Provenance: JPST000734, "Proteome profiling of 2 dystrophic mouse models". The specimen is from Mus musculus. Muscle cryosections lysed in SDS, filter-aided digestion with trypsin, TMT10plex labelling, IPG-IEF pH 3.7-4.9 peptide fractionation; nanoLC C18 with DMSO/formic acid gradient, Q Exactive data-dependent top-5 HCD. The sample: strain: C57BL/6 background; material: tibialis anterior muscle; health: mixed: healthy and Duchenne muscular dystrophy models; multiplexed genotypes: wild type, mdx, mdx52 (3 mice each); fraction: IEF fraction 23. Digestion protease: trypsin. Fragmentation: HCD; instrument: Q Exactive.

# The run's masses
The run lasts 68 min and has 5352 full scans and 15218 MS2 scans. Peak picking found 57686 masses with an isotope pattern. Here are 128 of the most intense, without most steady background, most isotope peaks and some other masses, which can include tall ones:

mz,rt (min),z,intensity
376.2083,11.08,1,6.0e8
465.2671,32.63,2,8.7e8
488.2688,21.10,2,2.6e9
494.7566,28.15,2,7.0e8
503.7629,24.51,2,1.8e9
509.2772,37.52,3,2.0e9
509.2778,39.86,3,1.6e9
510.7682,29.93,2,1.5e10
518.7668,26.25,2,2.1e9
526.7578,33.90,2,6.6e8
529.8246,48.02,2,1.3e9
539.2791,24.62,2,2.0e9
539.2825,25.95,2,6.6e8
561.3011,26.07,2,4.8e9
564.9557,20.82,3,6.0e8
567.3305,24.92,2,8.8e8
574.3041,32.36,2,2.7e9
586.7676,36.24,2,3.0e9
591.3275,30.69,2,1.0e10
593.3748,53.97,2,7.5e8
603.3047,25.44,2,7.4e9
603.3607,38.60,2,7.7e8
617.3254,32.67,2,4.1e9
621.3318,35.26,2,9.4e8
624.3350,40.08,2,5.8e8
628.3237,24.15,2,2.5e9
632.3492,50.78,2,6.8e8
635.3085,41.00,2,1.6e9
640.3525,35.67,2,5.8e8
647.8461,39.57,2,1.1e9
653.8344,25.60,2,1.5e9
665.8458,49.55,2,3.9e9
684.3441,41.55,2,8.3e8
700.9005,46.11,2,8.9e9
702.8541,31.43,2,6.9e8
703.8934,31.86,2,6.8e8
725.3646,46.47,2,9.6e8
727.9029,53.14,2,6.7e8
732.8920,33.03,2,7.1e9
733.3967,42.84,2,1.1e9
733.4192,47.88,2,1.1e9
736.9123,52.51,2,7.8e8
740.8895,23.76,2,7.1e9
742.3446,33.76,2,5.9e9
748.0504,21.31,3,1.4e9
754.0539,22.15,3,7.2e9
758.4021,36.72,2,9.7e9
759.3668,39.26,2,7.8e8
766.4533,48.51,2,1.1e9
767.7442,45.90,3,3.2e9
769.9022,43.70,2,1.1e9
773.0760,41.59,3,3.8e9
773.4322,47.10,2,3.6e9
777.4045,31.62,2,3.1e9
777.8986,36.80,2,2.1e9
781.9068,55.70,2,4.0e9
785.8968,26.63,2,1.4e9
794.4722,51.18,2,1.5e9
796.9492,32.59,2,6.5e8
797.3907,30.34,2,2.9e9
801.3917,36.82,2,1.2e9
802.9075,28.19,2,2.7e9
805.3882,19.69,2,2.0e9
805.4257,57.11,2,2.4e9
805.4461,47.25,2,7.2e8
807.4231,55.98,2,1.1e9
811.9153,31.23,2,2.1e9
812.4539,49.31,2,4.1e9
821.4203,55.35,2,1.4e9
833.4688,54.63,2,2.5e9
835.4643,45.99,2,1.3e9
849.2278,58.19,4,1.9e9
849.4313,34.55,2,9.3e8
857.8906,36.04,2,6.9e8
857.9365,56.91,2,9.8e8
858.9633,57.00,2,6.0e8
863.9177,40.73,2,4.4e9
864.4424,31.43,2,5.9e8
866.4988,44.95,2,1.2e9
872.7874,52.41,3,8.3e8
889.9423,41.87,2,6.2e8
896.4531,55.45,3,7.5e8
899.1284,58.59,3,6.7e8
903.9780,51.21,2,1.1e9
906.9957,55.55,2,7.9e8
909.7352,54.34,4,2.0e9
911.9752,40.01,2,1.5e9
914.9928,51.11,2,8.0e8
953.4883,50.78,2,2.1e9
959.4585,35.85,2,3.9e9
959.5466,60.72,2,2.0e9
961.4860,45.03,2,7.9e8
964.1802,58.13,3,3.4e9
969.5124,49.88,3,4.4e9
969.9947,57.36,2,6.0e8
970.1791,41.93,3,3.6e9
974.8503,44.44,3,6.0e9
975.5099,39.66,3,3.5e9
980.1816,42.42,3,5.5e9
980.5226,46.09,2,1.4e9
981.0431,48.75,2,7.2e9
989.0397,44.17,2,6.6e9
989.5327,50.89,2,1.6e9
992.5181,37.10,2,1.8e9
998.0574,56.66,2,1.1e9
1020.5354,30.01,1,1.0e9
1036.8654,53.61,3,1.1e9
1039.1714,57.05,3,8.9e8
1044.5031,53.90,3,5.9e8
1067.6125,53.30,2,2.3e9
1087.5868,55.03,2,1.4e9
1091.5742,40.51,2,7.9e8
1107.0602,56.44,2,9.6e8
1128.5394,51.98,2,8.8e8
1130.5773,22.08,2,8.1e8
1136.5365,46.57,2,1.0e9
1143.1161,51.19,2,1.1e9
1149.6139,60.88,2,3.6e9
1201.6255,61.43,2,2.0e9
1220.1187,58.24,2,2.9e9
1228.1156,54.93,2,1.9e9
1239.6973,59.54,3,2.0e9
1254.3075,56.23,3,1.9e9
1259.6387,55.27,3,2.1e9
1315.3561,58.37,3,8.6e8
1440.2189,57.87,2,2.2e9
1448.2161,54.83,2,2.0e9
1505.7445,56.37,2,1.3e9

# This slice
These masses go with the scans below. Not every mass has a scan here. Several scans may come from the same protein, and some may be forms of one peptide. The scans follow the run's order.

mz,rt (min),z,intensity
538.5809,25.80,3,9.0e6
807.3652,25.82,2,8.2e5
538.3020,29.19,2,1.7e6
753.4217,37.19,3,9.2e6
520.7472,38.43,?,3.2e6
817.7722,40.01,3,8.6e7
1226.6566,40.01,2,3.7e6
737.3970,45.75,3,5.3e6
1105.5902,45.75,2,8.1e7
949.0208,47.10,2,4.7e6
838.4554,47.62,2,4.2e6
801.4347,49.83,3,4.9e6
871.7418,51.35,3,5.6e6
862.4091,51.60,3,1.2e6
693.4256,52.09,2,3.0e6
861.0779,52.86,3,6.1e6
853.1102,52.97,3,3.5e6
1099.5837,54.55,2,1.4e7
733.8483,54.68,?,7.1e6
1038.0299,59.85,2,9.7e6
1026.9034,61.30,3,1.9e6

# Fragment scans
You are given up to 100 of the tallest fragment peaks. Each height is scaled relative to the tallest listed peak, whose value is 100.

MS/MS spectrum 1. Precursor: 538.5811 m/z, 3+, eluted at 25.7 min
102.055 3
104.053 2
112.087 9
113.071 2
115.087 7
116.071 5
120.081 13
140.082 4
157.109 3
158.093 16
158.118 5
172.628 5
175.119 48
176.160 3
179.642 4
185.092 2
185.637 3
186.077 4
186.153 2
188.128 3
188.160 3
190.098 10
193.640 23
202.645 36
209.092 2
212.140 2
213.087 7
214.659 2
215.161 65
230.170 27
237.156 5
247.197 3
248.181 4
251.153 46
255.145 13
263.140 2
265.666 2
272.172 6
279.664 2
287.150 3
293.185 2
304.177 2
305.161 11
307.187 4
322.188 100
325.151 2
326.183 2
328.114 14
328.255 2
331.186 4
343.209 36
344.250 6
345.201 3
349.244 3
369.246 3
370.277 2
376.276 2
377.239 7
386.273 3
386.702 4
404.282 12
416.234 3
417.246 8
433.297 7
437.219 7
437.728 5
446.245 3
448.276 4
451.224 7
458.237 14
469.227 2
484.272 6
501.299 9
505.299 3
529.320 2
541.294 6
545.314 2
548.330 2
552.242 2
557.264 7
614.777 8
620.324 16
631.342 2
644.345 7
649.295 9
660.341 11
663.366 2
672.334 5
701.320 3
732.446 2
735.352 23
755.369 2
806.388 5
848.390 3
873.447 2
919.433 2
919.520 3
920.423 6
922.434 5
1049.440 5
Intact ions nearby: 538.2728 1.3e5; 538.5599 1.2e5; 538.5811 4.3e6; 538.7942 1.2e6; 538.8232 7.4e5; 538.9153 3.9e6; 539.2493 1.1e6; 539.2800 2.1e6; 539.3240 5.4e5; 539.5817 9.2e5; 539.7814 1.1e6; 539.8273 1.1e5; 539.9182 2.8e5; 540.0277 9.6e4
Fragment matches:
ion	m/z
y1 +R	175.119
y2 +F	322.188
y3 +D	437.219
y4 +D	552.242
y5 +P	649.295
y5^2	325.151
b1 +[TMT6plex]-R	386.273
b1^2	193.640
b2 +N[Deamidated]	501.299
b2^2	251.153
b3^2 +G	279.664
y1-H2O	157.109
y1-NH3	158.093
y2-H2O	304.177
y2-NH3	305.161
y9-CH4SO	1049.440
b2-NH3	484.272
b3-NH3	541.294
b4-NH3	672.334
int. PDD	328.114
Imm-E	102.055
Imm-M	104.053
Imm-R-NH3	112.087
Imm-F	120.081
intact tag	230.170
Suggested sequence: [TMT6plex]-RN[Deamidated]GMM[Oxidation]EPDDFR
Reliability: 95%
Competing matches: [TMT6plex]-RN[Deamidated]GM[Oxidation]MEPDDFR [5%]
Localization is not certain.
Source protein: Alpha-actinin-3 (Actn3, O88990)

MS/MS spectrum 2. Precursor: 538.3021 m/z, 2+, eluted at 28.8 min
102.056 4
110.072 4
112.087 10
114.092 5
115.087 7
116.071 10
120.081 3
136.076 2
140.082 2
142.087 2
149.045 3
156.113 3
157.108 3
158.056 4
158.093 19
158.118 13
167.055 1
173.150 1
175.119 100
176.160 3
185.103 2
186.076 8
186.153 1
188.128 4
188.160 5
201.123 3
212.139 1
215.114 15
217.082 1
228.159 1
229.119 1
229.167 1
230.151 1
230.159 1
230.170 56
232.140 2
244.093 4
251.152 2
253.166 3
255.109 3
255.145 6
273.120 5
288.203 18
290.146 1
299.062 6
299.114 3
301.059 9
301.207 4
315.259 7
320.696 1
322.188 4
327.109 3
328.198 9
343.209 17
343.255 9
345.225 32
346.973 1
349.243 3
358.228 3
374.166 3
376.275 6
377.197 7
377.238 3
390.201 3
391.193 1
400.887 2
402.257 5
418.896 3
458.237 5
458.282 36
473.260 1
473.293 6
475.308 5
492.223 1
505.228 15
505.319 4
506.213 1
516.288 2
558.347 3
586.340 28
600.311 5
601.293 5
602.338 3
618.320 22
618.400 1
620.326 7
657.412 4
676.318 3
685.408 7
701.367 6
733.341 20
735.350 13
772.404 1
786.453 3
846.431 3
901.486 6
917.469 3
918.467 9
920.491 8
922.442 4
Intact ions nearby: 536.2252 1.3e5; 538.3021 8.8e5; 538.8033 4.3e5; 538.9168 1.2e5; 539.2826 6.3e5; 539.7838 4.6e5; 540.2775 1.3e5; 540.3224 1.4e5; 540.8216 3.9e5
Fragment matches:
ion	m/z
y1 +R	175.119
y2 +D	290.146
y3 +T	391.193
y5 +QV	618.320
y6 +D	733.341
b1 +[TMT6plex]-L	343.255
b2 +D	458.282
b3 +Q	586.340
b4 +V	685.408
b5 +T	786.453
b6 +D	901.486
y1-H2O	157.108
y1-NH3	158.093
y2-NH3	273.120
y3-NH3	374.166
y5-H2O	600.311
y5-NH3	601.293
a1	315.259
a3	558.347
a4	657.412
Imm-R-NH3	112.087
intact tag	230.170
Suggested sequence: [TMT6plex]-LDQVTDR
Reliability: 98%
Competing matches: none
Source protein: Dystonin (Dst, Q91ZU6)

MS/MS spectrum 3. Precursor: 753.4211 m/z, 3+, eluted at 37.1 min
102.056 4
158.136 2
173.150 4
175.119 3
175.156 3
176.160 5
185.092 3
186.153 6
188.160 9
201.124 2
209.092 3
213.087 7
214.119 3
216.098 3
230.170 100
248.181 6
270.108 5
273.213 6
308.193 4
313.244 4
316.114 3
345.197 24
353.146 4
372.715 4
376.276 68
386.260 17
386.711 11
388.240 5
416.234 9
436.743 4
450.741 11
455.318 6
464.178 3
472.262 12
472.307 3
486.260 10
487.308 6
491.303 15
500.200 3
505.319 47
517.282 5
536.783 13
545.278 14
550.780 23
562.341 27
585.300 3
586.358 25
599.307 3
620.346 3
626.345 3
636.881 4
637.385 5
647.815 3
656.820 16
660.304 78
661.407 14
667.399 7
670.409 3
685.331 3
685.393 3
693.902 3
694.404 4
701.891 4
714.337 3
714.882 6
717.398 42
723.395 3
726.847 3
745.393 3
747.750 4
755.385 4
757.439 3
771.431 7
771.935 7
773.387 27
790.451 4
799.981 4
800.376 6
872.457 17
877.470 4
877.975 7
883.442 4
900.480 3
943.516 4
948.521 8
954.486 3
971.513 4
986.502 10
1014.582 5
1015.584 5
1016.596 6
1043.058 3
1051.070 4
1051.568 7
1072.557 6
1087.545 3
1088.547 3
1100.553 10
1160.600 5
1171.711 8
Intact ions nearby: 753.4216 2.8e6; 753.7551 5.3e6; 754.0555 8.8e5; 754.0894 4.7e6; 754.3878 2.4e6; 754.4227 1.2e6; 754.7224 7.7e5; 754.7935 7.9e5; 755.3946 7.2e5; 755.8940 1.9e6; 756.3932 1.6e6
Fragment matches:
ion	m/z
y1 +K[TMT6plex]	376.276
y2 +E	505.319
y3 +D	620.346
y4 +P	717.398
y6 +PK[TMT6plex]	1171.711
y6^2	586.358
y7^2 +T	636.881
y8^2 +N	693.902
y10^2 +IV	799.981
b1 +[TMT6plex]-D	345.197
b2 +A	416.234
b3 +E	545.278
b4 +D	660.304
b5 +I	773.387
b6 +V	872.457
b7 +N	986.502
b8 +T	1087.545
b10^2 +PK[TMT6plex]	771.431
b12^2 +PD	877.470
y2-H2O	487.308
y8-NH3^2	685.393
y13-H2O^2	948.521
a2	388.240
a3	517.282
a5	745.393
precursor-NH3^3	747.750
int. PD-CO	185.092
int. PD	213.087
int. VN	214.119
int. NT	216.098
int. AED	316.114
int. PK[TMT6plex]	455.318
int. PK[TMT6plex]PD	667.399
int. NTPK[TMT6plex]	670.409
Imm-E	102.056
intact tag	230.170
y7^2 iso1	637.385
y8^2 iso1	694.404
b10^2 iso1	771.935
b12^2 iso1	877.975
b8 iso1	1088.547
Suggested sequence: [TMT6plex]-DAEDIVNTPK[TMT6plex]PDEK[TMT6plex]
Reliability: 99%
Competing matches: none
Source protein: Alpha-actinin-3 (Actn3, O88990)

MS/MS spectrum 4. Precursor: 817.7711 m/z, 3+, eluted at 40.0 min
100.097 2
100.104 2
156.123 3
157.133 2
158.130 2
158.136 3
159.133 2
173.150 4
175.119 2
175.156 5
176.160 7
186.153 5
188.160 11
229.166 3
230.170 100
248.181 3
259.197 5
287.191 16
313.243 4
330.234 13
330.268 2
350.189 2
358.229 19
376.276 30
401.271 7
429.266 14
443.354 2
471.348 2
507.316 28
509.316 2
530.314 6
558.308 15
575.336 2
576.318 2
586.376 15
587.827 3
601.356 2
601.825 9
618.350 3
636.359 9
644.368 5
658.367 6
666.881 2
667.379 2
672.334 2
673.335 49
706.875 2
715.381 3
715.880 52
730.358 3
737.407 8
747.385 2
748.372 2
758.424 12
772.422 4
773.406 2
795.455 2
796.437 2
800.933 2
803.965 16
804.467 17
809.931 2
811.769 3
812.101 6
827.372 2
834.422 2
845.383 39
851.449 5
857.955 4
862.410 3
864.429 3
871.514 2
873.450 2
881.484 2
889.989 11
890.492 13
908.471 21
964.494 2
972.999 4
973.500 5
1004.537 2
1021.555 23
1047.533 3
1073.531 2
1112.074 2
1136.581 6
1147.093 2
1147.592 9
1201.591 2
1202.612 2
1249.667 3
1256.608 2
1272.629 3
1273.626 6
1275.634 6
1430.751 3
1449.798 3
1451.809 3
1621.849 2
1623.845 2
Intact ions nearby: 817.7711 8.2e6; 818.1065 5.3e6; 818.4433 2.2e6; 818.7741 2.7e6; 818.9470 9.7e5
Fragment matches:
ion	m/z
y1 +K[TMT6plex]	376.276
y2 +M	507.316
y3 +E	636.359
y4 +T	737.407
y5 +N	851.449
y6 +G	908.471
y7 +I	1021.555
y8 +D	1136.581
y9 +L	1249.667
y10^2 +K[TMT6plex]	803.965
y12^2 +GD	889.989
b1 +[TMT6plex]-G	287.191
b2 +A	358.229
b3 +A	429.266
b4 +E	558.308
b5 +D	673.335
b6 +G	730.358
b7 +D	845.383
b8^2 +K[TMT6plex]	601.825
b9^2 +L	658.367
b10 +D	1430.751
b10^2	715.880
b11^2 +I	772.422
b12^2 +G	800.933
b13^2 +N	857.955
b15^2 +TE	972.999
y3-H2O	618.350
y5-NH3	834.422
y7-NH3	1004.537
y10-NH3^2	795.455
y12-NH3^2	881.484
b7-H2O	827.372
b10-H2O^2	706.875
b15-NH3^2	964.494
a1	259.197
a2	330.234
a3	401.271
a4	530.314
precursor-H2O^3	811.769
precursor-NH3^3	812.101
int. K[TMT6plex]L-CO	443.354
int. K[TMT6plex]L	471.348
int. DK[TMT6plex]L	586.376
intact tag	230.170
y10^2 iso1	804.467
y12^2 iso1	890.492
b15^2 iso1	973.500
Suggested sequence: [TMT6plex]-GAAEDGDK[TMT6plex]LDIGNTEMK[TMT6plex]
Reliability: 99%
Competing matches: none
Source protein: B-cell receptor-associated protein 31 (Bcap31, Q61335)

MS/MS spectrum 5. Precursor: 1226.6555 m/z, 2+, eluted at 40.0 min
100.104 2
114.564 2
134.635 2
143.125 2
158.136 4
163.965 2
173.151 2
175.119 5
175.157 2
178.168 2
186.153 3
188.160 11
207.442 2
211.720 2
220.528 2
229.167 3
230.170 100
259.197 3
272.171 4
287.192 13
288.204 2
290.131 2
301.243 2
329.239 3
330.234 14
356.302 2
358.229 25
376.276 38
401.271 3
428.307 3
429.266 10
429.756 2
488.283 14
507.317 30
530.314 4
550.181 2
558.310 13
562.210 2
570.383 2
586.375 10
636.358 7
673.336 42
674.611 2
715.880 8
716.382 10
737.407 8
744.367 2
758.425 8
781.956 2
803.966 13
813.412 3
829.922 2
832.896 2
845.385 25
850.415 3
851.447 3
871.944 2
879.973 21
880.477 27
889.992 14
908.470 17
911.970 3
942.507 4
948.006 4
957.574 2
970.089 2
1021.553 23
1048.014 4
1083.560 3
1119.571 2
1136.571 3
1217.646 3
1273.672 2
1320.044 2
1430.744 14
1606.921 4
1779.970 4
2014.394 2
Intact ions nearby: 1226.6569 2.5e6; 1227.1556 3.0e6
Fragment matches:
ion	m/z
y1 +K[TMT6plex]	376.276
y2 +M	507.317
y3 +E	636.358
y4 +T	737.407
y5 +N	851.447
y6 +G	908.470
y7 +I	1021.553
y8 +D	1136.571
y10 +K[TMT6plex]L	1606.921
y10^2	803.966
y12^2 +GD	889.992
b1 +[TMT6plex]-G	287.192
b2 +A	358.229
b3 +A	429.266
b4 +E	558.310
b5 +D	673.336
b7 +GD	845.385
b10 +K[TMT6plex]LD	1430.744
b10^2	715.880
a1	259.197
a2	330.234
a3	401.271
a4	530.314
precursor-NH3^2	1217.646
int. DK[TMT6plex]L	586.375
intact tag	230.170
b10^2 iso1	716.382
Suggested sequence: [TMT6plex]-GAAEDGDK[TMT6plex]LDIGNTEMK[TMT6plex] via the M+1 peak
Reliability: 99%
Competing matches: none
Source protein: B-cell receptor-associated protein 31 (Bcap31, Q61335)

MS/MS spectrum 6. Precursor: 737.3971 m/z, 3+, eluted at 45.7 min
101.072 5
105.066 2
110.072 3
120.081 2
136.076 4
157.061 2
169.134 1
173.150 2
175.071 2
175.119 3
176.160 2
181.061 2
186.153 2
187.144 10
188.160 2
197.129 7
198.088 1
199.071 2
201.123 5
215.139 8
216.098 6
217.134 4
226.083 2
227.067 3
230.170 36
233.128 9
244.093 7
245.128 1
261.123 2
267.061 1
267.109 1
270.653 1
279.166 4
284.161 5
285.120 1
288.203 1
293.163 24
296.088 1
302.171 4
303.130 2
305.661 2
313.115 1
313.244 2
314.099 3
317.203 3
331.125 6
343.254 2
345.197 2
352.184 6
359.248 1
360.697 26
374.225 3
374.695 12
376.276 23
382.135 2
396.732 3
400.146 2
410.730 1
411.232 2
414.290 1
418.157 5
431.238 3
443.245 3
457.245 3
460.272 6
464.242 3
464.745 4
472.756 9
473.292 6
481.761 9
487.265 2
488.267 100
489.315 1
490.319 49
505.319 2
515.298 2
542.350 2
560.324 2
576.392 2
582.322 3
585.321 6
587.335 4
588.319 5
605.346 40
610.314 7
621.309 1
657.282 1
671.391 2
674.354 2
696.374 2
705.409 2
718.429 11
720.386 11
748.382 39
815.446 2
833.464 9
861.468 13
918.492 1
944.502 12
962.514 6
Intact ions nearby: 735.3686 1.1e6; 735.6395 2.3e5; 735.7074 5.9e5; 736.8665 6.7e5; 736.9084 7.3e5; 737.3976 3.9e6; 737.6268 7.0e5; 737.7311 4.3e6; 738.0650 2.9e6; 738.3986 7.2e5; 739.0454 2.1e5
Fragment matches:
ion	m/z
y1 +K[TMT6plex]	376.276
y2 +N	490.319
y3 +N[Deamidated]	605.346
y4 +I	718.429
y5 +D	833.464
b1 +[TMT6plex]-S	317.203
b2 +G	374.225
b3 +N	488.267
b4 +P	585.321
b5 +Y	748.382
b6 +I	861.468
b7 +T	962.514
y1-NH3	359.248
y2-NH3	473.292
y3-H2O	587.335
y3-NH3	588.319
y5-H2O	815.446
b7-H2O	944.502
a3	460.272
a5	720.386
int. SS-H2O	157.061
int. SS	175.071
int. IT-CO	187.144
int. IT-H2O	197.129
int. SQ-H2O	198.088
int. LS	201.123
int. IT	215.139
int. SQ	216.098
int. PY-CO	233.128
int. QD	244.093
int. PY	261.123
int. TLS-H2O	284.161
int. SSQ-H2O	285.120
int. TLS	302.171
int. SSQ	303.130
int. SQD-H2O	313.115
int. SQD	331.125
int. SSQD	418.157
Imm-Q	101.072
Imm-Y	136.076
intact tag	230.170
Suggested sequence: [TMT6plex]-SGNPYITLSSQDIN[Deamidated]NK[TMT6plex]
Reliability: 99%
Competing matches: none
Source protein: Alpha-actinin-3 (Actn3, O88990)

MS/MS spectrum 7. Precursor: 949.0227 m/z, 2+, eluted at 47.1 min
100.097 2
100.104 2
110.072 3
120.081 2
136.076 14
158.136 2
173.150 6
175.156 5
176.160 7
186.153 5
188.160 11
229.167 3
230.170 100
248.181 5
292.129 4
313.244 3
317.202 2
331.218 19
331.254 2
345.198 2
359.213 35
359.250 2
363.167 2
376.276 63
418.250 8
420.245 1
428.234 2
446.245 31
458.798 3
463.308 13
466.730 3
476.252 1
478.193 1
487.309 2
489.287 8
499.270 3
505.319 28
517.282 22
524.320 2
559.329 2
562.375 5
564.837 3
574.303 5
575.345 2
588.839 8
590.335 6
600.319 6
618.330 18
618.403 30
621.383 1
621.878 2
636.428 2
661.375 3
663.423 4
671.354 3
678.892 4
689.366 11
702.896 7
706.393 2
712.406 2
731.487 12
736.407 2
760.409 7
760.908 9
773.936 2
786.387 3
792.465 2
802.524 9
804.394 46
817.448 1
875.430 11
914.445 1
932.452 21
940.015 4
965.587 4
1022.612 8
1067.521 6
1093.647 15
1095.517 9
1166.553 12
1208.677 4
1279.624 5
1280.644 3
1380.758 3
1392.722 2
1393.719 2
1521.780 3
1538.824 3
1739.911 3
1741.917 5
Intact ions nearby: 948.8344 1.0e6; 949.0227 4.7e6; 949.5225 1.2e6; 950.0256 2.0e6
Fragment matches:
ion	m/z
y1 +K[TMT6plex]	376.276
y2 +E	505.319
y3 +L	618.403
y4 +I	731.487
y5 +A	802.524
y6 +Y	965.587
y7 +G	1022.612
y8 +A	1093.647
y9 +D	1208.677
y11 +TA	1380.758
y13 +SA	1538.824
b1 +[TMT6plex]-E	359.213
b2 +S	446.245
b3 +A	517.282
b4 +T	618.330
b5 +A	689.366
b6 +D	804.394
b7 +A	875.430
b8 +G	932.452
b9 +Y	1095.517
b10 +A	1166.553
b12 +IL	1392.722
y1-NH3	359.250
y2-H2O	487.309
y13-H2O^2	760.908
b2-H2O	428.234
b3-H2O	499.270
b4-H2O	600.319
b5-H2O	671.354
b6-H2O	786.387
b8-H2O	914.445
a1	331.218
a2	418.250
a3	489.287
a4	590.335
a5	661.375
a9	1067.521
precursor-H2O^2	940.015
int. AGY	292.129
int. AGYA	363.167
Imm-Y	136.076
intact tag	230.170
b12 iso1	1393.719
Suggested sequence: [TMT6plex]-ESATADAGYAILEK[TMT6plex]
Reliability: 99%
Competing matches: none
Source protein: RNA-binding protein 10 (Rbm10, Q99KG3)

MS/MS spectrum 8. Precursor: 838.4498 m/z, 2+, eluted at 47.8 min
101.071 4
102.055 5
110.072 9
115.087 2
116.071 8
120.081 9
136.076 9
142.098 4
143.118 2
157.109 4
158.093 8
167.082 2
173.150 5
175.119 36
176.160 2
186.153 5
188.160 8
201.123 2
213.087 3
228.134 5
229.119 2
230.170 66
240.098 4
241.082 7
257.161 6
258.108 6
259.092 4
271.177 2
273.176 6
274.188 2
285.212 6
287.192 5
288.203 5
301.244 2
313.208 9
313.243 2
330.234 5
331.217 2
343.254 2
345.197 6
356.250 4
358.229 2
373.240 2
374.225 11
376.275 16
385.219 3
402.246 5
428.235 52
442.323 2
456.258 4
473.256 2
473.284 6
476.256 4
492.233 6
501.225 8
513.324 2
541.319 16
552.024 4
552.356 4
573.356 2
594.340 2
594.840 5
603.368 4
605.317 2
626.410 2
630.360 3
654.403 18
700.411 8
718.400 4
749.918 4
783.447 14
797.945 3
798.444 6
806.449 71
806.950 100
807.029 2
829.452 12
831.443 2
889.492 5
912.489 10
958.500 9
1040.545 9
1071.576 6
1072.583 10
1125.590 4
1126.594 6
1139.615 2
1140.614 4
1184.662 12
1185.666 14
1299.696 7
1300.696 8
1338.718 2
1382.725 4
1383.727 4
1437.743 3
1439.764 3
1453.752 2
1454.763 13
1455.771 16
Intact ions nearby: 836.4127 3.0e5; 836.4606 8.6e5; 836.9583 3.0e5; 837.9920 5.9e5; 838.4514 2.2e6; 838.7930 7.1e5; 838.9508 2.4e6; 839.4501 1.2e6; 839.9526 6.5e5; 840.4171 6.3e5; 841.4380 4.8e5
Fragment matches:
ion	m/z
y1 +R	175.119
y2 +V	274.188
y4 +GA	402.246
y5 +A	473.284
y7 +QV	700.411
y8 +E	829.452
y9 +E	958.500
y10 +L	1071.576
y11 +L	1184.662
y12 +D	1299.696
b2 +[TMT6plex]-M[Oxidation]D	492.233
b3 +L	605.317
b4 +L	718.400
y1-H2O	157.109
y1-NH3	158.093
y2-NH3	257.161
y4-NH3	385.219
y5-NH3	456.258
b2-CH4SO	428.235
b3-CH4SO	541.319
b4-CH4SO	654.403
b5-CH4SO	783.447
b6-CH4SO	912.489
b7-CH4SO	1040.545
b8-CH4SO	1139.615
b11-CH4SO	1338.718
precursor-CH4SO^2	806.449
Imm-Q	101.071
Imm-E	102.055
intact tag	230.170
precursor-CH4SO^2 iso1	806.950
y11 iso1	1185.666
y12 iso1	1300.696
Suggested sequence: [TMT6plex]-M[Oxidation]DLLEEQVAGAVR
Reliability: 99%
Competing matches: none
Source protein: EMILIN-1 (Emilin1, Q99K41)

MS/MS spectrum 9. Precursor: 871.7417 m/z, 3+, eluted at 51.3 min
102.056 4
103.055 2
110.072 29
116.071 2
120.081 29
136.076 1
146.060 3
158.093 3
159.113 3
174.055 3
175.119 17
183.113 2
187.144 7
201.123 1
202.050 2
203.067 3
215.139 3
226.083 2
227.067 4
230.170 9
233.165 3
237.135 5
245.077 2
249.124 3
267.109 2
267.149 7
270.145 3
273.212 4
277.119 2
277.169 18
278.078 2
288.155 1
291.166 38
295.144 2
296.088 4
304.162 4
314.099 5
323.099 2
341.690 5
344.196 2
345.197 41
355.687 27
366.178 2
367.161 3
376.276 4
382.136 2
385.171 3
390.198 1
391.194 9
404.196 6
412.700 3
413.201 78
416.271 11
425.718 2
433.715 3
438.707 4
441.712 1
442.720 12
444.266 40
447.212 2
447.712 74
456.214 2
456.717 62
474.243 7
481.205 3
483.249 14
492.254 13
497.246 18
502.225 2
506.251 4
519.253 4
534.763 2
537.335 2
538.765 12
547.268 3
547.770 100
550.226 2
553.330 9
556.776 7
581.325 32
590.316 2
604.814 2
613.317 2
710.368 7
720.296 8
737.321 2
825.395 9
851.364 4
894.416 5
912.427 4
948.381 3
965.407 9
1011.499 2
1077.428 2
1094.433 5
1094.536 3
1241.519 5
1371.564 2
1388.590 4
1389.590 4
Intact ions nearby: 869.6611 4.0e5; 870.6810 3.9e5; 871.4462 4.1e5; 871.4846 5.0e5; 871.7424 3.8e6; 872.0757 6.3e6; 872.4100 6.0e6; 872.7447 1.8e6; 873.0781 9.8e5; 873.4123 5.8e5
Fragment matches:
ion	m/z
y1 +R	175.119
y2 +E	304.162
y3 +S	391.194
y4 +Q	519.253
y5 +W[Dioxidation]	737.321
y6 +N	851.364
y7 +N	965.407
y9 +FE	1241.519
y10 +F	1388.590
b1 +[TMT6plex]-D	345.197
b2 +V	444.266
b3 +H	581.325
b3^2	291.166
b4 +E	710.368
b4^2	355.687
b5 +D	825.395
b5^2	413.201
b6 +S	912.427
b6^2	456.717
b7 +V	1011.499
b7^2	506.251
b8^2 +T	556.776
b9^2 +I	613.317
y1-NH3	158.093
y4-NH3	502.225
y5-NH3	720.296
y7-NH3	948.381
y8-NH3	1077.428
y10-NH3	1371.564
b5-H2O^2	404.196
b6-H2O	894.416
b6-H2O^2	447.712
b7-H2O^2	497.246
b8-H2O	1094.536
b8-H2O^2	547.770
a2	416.271
a3	553.330
int. VT-H2O	183.113
int. TI-CO	187.144
int. VT	201.123
int. DS	203.067
int. TI	215.139
int. ED-H2O	227.067
int. VH	237.135
int. ED	245.077
int. FE-CO	249.124
int. HE	267.109
int. FF-CO	267.149
int. SVT-H2O	270.145
int. FE	277.119
int. SVT	288.155
int. FF	295.144
int. VHE	366.178
int. HED	382.136
int. VHED	481.205
Imm-E	102.056
Imm-H	110.072
Imm-F	120.081
intact tag	230.170
y10 iso1	1389.590
Suggested sequence: [TMT6plex]-DVHEDSVTIFFENNW[Dioxidation]QSER
Reliability: 90%
Competing matches: none
Source protein: RNA-binding protein FXR2 (Fxr2, Q9WVR4)

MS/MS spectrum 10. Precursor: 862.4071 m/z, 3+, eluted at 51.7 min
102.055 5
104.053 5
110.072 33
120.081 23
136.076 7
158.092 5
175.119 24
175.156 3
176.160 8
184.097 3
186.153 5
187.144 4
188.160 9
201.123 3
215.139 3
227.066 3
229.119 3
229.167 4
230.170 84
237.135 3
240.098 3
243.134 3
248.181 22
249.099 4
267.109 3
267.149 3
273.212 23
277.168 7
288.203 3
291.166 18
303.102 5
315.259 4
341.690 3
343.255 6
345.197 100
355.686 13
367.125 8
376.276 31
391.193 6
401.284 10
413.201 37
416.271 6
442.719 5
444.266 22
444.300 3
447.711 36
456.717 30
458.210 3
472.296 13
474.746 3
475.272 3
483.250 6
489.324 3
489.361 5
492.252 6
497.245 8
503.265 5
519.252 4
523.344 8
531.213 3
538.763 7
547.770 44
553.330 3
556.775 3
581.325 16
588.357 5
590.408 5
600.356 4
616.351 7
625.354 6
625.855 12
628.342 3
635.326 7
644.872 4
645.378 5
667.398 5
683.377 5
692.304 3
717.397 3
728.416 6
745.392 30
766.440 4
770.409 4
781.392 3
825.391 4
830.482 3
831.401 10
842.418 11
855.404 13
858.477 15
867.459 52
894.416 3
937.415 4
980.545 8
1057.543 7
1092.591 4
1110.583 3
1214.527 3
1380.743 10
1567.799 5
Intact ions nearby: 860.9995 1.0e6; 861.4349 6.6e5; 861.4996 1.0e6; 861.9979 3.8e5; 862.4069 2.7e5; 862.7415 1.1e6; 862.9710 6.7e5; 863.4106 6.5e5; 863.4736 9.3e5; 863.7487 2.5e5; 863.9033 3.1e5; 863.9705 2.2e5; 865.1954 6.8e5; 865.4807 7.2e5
Relative to scan 9, the neutral mass is about 28.00 Da lighter. Recurring here: that scan's b4^2, b5, b5^2, b6^2, b8^2, y1, y3 and y4. Moved by the same mass: that scan's y7 to 937.415.
Fragment matches:
ion	m/z
y1 +R	175.119
y3 +SE	391.193
y4 +Q	519.252
y7 +NNW[Trp->Kynurenin]	937.415
b1 +[TMT6plex]-D	345.197
b2 +V	444.266
b3 +H	581.325
b3^2	291.166
b4^2 +E	355.686
b5 +D	825.391
b5^2	413.201
b6^2 +S	456.717
b8^2 +VT	556.775
y1-NH3	158.092
y5-NH3	692.304
b6-H2O	894.416
b6-H2O^2	447.711
b7-H2O^2	497.245
b8-H2O^2	547.770
a2	416.271
a3	553.330
int. TI-CO	187.144
int. VT	201.123
int. TI	215.139
int. VH	237.135
int. HE-H2O	249.099
int. HE	267.109
Imm-E	102.055
Imm-H	110.072
Imm-F	120.081
intact tag	230.170
Suggested sequence: [TMT6plex]-DVHEDSVTIFFENNW[Trp->Kynurenin]QSER
Reliability: 90%
Competing matches: none
Source protein: RNA-binding protein FXR2 (Fxr2, Q9WVR4)

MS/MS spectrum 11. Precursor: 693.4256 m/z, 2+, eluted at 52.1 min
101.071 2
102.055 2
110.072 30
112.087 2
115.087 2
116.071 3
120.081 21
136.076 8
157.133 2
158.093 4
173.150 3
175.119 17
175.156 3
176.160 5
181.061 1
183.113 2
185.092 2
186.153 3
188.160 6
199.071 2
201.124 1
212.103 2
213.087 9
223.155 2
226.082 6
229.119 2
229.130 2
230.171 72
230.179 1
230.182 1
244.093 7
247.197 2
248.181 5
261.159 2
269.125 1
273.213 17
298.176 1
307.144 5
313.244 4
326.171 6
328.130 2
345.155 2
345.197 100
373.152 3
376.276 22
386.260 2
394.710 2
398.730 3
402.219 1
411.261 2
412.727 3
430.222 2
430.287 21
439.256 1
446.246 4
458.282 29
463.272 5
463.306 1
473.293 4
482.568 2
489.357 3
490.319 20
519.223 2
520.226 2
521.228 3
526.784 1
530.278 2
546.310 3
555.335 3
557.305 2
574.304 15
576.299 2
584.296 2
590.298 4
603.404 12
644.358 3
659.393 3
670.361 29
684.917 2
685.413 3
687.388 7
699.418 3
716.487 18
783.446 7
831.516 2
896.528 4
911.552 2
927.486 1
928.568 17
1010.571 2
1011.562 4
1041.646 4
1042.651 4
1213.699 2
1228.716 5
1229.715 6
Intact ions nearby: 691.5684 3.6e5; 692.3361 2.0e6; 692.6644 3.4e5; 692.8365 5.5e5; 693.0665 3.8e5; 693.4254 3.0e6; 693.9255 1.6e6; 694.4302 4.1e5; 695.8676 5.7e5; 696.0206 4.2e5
Fragment matches:
ion	m/z
y1 +K[TMT6plex]	376.276
y2 +N	490.319
y3 +L	603.404
y4 +I	716.487
y5 +D	831.516
y6 +P	928.568
y7 +L	1041.646
b1 +[TMT6plex]-D	345.197
b2 +L	458.282
b3 +P	555.335
b4 +D	670.361
b5 +I	783.446
b6 +L	896.528
b7 +N	1010.571
y2-NH3	473.293
a2	430.287
precursor-NH3^2	684.917
int. PD-CO	185.092
int. DI-CO	201.124
int. PD	213.087
int. DI	229.119
int. LPD	326.171
int. LPDI	439.256
intact tag	230.171
precursor-NH3^2 iso1	685.413
y7 iso1	1042.651
Suggested sequence: [TMT6plex]-DLPDILNK[TMT6plex]
Reliability: 99%
Competing matches: none
Source protein: Ral GTPase-activating protein subunit alpha-1 (Ralgapa1, Q6GYP7)

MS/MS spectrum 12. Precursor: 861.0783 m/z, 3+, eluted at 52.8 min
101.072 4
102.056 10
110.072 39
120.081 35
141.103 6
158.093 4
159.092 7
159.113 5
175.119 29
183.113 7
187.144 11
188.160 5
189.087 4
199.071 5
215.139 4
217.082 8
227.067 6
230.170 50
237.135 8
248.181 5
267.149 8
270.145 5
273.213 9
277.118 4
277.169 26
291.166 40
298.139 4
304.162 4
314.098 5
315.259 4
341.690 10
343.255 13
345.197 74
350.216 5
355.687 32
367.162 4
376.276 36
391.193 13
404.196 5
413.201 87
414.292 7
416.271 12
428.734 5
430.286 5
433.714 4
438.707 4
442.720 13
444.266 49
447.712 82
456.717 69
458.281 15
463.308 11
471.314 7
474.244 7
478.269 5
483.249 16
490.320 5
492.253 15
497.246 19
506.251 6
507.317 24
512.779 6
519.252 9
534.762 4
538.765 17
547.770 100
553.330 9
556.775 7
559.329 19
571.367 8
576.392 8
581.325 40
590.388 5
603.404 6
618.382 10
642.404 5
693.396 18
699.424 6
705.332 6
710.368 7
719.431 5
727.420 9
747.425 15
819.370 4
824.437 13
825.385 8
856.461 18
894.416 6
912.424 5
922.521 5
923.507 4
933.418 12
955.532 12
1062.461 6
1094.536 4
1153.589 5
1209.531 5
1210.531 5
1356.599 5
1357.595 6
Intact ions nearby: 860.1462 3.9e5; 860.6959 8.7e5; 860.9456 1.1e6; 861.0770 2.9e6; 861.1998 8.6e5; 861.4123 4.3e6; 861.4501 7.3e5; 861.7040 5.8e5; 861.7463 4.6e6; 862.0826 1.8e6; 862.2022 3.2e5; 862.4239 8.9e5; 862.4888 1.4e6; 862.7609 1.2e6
Compared with scan 10, this peptide measures about 3.99 Da lighter. Recurring here: that scan's b3^2, b4^2, b5^2, b6^2, b8^2, y1, y3 and y4. Moved by the same mass: scan 10's y7 to 933.418.
Fragment matches:
ion	m/z
y1 +R	175.119
y2 +E	304.162
y3 +S	391.193
y4 +Q	519.252
y5 +W	705.332
y6 +N	819.370
y7 +N	933.418
y8 +E	1062.461
y9 +F	1209.531
y10 +F	1356.599
b1 +[TMT6plex]-D	345.197
b2 +V	444.266
b3 +H	581.325
b3^2	291.166
b4 +E	710.368
b4^2	355.687
b5^2 +D	413.201
b6 +S	912.424
b6^2	456.717
b7^2 +V	506.251
b8^2 +T	556.775
y1-NH3	158.093
b5-H2O^2	404.196
b6-H2O	894.416
b6-H2O^2	447.712
b7-H2O^2	497.246
b8-H2O	1094.536
b8-H2O^2	547.770
a2	416.271
a3	553.330
int. TI-CO	187.144
int. SE-CO	189.087
int. SE-H2O	199.071
int. TI	215.139
int. SE	217.082
int. VH	237.135
int. FE	277.118
Imm-Q	101.072
Imm-E	102.056
Imm-H	110.072
Imm-F	120.081
Imm-W	159.092
intact tag	230.170
y9 iso1	1210.531
y10 iso1	1357.595
Suggested sequence: [TMT6plex]-DVHEDSVTIFFENNWQSER
Reliability: 99%
Competing matches: none
Source protein: RNA-binding protein FXR2 (Fxr2, Q9WVR4)

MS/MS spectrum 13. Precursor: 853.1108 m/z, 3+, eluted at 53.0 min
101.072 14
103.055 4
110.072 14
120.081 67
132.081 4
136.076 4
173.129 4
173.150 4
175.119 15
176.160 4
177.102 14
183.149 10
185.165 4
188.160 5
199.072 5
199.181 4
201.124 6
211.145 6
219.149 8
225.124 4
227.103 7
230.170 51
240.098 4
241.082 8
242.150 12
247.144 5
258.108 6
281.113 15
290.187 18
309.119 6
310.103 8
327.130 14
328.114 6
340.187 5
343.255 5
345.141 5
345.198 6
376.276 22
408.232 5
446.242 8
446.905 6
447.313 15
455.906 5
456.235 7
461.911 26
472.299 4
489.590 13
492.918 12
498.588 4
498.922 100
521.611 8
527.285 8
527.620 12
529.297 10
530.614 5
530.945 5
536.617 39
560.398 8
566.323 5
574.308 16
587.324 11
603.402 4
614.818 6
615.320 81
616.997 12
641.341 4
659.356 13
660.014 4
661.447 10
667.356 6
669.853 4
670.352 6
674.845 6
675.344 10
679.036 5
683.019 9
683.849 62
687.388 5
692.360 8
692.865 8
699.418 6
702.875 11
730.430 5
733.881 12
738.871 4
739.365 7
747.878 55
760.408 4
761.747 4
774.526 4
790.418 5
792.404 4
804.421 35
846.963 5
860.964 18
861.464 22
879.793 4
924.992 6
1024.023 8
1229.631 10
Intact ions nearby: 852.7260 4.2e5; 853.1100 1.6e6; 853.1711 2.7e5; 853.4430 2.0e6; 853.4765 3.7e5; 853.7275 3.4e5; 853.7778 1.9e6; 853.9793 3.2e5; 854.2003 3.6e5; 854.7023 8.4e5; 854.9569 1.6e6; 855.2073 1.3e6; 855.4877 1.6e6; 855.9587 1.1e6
Fragment matches:
ion	m/z
y2 +FD	281.113
b4	659.356
b5^2 +R	408.232
b7^2 +LE	529.297
b9 +GD	1229.631
b9^2	615.320
b10^2 +H	683.849
b11^2 +Q	747.878
b12^2 +L	804.421
b13^2 +L	860.964
b14^2 +Q	924.992
b4-H2O	641.341
b10-H2O^2	674.845
b11-H2O^2	738.871
b11-NH3^2	739.365
b16-H2O^2	1024.023
int. QES-H2O	327.130
int. QES	345.141
Imm-Q	101.072
Imm-H	110.072
Imm-F	120.081
intact tag	230.170
b10-H2O^2 iso1	675.344
b13^2 iso1	861.464
Suggested sequence: [TMT6plex]-SNIDRLEGDHQLLQESLVFD
Reliability: 99%
Competing matches: none
Source protein: Alpha-actinin-3 (Actn3, O88990)

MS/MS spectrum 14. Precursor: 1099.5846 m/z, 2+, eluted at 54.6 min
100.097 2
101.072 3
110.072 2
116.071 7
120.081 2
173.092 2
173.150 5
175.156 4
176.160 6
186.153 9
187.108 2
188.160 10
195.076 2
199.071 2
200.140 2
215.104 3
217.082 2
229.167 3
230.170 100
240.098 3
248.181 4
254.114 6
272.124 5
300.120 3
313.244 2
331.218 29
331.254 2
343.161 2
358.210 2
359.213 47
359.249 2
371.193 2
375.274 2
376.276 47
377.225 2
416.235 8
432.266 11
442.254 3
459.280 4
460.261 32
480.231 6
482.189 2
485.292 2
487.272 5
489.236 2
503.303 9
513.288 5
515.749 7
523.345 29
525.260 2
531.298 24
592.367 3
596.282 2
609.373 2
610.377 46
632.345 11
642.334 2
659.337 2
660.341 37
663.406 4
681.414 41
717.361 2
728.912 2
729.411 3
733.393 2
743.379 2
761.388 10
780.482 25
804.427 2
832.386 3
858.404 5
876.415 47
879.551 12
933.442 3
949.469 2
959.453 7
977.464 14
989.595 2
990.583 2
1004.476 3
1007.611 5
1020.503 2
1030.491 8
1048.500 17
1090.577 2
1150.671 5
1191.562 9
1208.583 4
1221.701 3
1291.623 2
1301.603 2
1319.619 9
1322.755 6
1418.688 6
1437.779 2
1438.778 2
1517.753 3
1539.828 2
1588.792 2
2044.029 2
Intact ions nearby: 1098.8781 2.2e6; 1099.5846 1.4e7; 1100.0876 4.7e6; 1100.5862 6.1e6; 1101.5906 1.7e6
Fragment matches:
ion	m/z
y1 +K[TMT6plex]	376.276
y2 +F	523.345
y3 +S	610.377
y4 +A	681.414
y5 +V	780.482
y6 +V	879.551
y7 +Q	1007.611
y8 +E[Methyl]	1150.671
y9 +A	1221.701
y10 +T	1322.755
y11 +D	1437.779
b1 +[TMT6plex]-E	359.213
b2 +T	460.261
b3 +A	531.298
b4 +E	660.341
b5 +T	761.388
b6 +D	876.415
b7 +T	977.464
b8 +A	1048.500
b9 +E[Methyl]	1191.562
b10 +Q	1319.619
b11 +V	1418.688
b12 +V	1517.753
b13 +A	1588.792
y1-NH3	359.249
y3-H2O	592.367
y4-H2O	663.406
y7-H2O	989.595
y7-NH3	990.583
b2-H2O	442.254
b3-H2O	513.288
b4-H2O	642.334
b5-H2O	743.379
b6-H2O	858.404
b7-H2O	959.453
b8-H2O	1030.491
b10-H2O	1301.603
a1	331.218
a2	432.266
a3	503.303
a4	632.345
a5	733.393
a7	949.469
a8	1020.503
a10	1291.623
precursor-H2O^2	1090.577
int. TA	173.092
int. AE[Methyl]-CO	187.108
int. TD-H2O	199.071
int. AE[Methyl]	215.104
int. TD	217.082
int. E[Methyl]Q-H2O	254.114
int. E[Methyl]Q	272.124
int. AE[Methyl]Q	343.161
int. E[Methyl]QV	371.193
Imm-Q	101.072
Imm-F	120.081
intact tag	230.170
y11 iso1	1438.778
Suggested sequence: [TMT6plex]-ETAETDTAE[Methyl]QVVASFK[TMT6plex]
Reliability: 90%
Competing matches: none
Source protein: Alpha-actinin-3 (Actn3, O88990)

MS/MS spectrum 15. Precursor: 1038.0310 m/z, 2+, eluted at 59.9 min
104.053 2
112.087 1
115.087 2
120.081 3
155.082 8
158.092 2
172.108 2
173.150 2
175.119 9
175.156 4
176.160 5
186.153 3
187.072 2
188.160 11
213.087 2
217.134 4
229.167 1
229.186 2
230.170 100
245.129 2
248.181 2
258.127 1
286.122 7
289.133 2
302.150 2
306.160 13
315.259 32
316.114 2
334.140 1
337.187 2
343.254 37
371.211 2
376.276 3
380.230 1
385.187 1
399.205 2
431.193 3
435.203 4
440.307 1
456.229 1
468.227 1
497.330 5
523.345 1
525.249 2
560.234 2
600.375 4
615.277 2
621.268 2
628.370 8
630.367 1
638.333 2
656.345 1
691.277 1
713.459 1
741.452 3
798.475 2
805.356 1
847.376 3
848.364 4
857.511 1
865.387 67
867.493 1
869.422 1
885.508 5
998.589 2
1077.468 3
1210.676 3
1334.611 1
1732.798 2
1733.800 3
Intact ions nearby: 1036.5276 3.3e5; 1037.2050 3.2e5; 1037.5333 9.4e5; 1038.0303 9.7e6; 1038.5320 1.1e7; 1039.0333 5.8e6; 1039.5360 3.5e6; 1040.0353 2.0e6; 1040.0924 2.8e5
Fragment matches:
ion	m/z
y1 +R	175.119
y2 +M	306.160
y3 +E	435.203
y5 +GE	621.268
y7 +PF	865.387
y9 +PD	1077.468
y12 +GSL	1334.611
y16	1732.798
b1 +[TMT6plex]-L	343.254
b2 +P	440.307
b3 +G	497.330
b4 +M	628.370
b5 +I	741.452
b6 +G	798.475
b7 +S	885.508
b8 +L	998.589
b10 +PD	1210.676
y1-NH3	158.092
y2-NH3	289.133
y7-H2O	847.376
y7-NH3	848.364
b7-H2O	867.493
a1	315.259
a4	600.375
a5	713.459
a7	857.511
int. PG	155.082
int. GE	187.072
int. PD	213.087
int. PF-CO	217.134
int. PF	245.129
int. PGM	286.122
int. PFG	302.150
int. GEE	316.114
int. FGE	334.140
int. PGMI	399.205
int. PFGE	431.193
int. PGMIG	456.229
int. PFGEE	560.234
int. PFGEEM	691.277
Imm-M	104.053
Imm-R-NH3	112.087
Imm-F	120.081
intact tag	230.170
y16 iso1	1733.800
Suggested sequence: [TMT6plex]-LPGMIGSLPDPFGEEMR
Reliability: 99%
Competing matches: none
Source protein: Acid ceramidase (Asah1, Q9WV54)

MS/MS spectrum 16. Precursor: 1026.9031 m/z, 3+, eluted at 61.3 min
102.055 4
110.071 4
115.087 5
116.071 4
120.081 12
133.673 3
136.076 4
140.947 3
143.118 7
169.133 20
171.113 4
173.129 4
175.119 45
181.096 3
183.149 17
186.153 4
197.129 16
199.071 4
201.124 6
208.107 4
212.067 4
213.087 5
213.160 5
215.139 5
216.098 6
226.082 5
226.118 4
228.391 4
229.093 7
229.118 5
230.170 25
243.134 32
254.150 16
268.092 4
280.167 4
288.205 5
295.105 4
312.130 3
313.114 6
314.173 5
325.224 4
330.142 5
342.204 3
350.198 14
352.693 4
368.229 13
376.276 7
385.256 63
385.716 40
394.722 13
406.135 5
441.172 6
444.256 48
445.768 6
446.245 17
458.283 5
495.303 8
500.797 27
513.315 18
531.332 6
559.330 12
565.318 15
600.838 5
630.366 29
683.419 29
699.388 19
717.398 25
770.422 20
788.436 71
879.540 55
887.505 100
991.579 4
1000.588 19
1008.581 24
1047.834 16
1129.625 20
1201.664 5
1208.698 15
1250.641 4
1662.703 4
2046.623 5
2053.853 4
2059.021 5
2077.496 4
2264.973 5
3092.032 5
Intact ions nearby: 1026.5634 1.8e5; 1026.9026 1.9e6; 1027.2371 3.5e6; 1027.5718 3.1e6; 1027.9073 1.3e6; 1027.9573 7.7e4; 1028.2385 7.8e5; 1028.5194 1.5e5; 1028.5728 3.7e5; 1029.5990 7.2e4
Fragment matches:
ion	m/z
y1 +R	175.119
y2 +I	288.205
y3 +P	385.256
y4 +Q	513.315
y6 +GL	683.419
y8 +PV	879.540
y9 +E	1008.581
y11 +SI	1208.698
b2 +[TMT6plex]-SE	446.245
b3 +L	559.330
b4 +A	630.366
b5 +S	717.398
b6 +A	788.436
b7 +V	887.505
b8 +L	1000.588
b9 +E	1129.625
y3-NH3	368.229
y4-H2O	495.303
b5-H2O	699.388
b6-H2O	770.422
a3	531.332
int. AV-CO	143.118
int. PV-CO	169.133
int. AV	171.113
int. LS-CO	173.129
int. PV	197.129
int. LS	201.124
int. VL	213.160
int. TL	215.139
int. NT	216.098
int. QP	226.118
int. NN	229.093
int. VE	229.118
int. EL	243.134
int. PVG	254.150
int. NNT-H2O	312.130
int. ELA	314.173
int. NNT	330.142
int. VLE	342.204
Imm-E	102.055
intact tag	230.170
Suggested sequence: [TMT6plex]-SELASAVLEAVENNTLSIEPVGLQPIR
Reliability: 99%
Competing matches: none
Source protein: Rab-3A-interacting protein (Rab3ip, Q68EF0)

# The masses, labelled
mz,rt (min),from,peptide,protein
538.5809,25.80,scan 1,[TMT6plex]-RN[Deamidated]GMM[Oxidation]EPDDFR (site uncertain),Actn3
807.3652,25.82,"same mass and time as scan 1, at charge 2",[TMT6plex]-RN[Deamidated]GMM[Oxidation]EPDDFR (site uncertain),Actn3
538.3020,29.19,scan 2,[TMT6plex]-LDQVTDR,Dst
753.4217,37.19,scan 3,[TMT6plex]-DAEDIVNTPK[TMT6plex]PDEK[TMT6plex],Actn3
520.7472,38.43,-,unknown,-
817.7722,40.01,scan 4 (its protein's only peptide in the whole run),[TMT6plex]-GAAEDGDK[TMT6plex]LDIGNTEMK[TMT6plex],Bcap31 (rests on one peptide)
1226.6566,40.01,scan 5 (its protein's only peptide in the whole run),[TMT6plex]-GAAEDGDK[TMT6plex]LDIGNTEMK[TMT6plex] via the M+1 peak,Bcap31 (rests on one peptide)
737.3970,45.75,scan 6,[TMT6plex]-SGNPYITLSSQDIN[Deamidated]NK[TMT6plex],Actn3
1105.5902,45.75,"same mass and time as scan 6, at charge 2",[TMT6plex]-SGNPYITLSSQDIN[Deamidated]NK[TMT6plex],Actn3
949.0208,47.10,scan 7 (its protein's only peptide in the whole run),[TMT6plex]-ESATADAGYAILEK[TMT6plex],Rbm10 (rests on one peptide)
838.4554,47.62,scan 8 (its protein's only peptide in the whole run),[TMT6plex]-M[Oxidation]DLLEEQVAGAVR,Emilin1 (rests on one peptide)
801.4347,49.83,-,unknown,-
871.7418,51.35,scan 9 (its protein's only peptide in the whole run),[TMT6plex]-DVHEDSVTIFFENNW[Dioxidation]QSER,Fxr2 (rests on one peptide)
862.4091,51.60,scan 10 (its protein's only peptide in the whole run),[TMT6plex]-DVHEDSVTIFFENNW[Trp->Kynurenin]QSER,Fxr2 (rests on one peptide)
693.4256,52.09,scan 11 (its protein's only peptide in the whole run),[TMT6plex]-DLPDILNK[TMT6plex],Ralgapa1 (rests on one peptide)
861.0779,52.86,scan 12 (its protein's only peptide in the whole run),[TMT6plex]-DVHEDSVTIFFENNWQSER,Fxr2 (rests on one peptide)
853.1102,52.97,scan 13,[TMT6plex]-SNIDRLEGDHQLLQESLVFD,Actn3
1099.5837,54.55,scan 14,[TMT6plex]-ETAETDTAE[Methyl]QVVASFK[TMT6plex],Actn3
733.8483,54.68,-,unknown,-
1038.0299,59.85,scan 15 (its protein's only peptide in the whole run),[TMT6plex]-LPGMIGSLPDPFGEEMR,Asah1 (rests on one peptide)
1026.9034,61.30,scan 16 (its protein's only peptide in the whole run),[TMT6plex]-SELASAVLEAVENNTLSIEPVGLQPIR,Rab3ip (rests on one peptide)

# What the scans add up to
- Scans 1, 3, 6, 13 and 14: 5 peptides of Alpha-actinin-3 (Actn3, O88990). These scans cover residues 236-249, 601-616, 696-715, 775-785 and 827-842 of its 900 residues.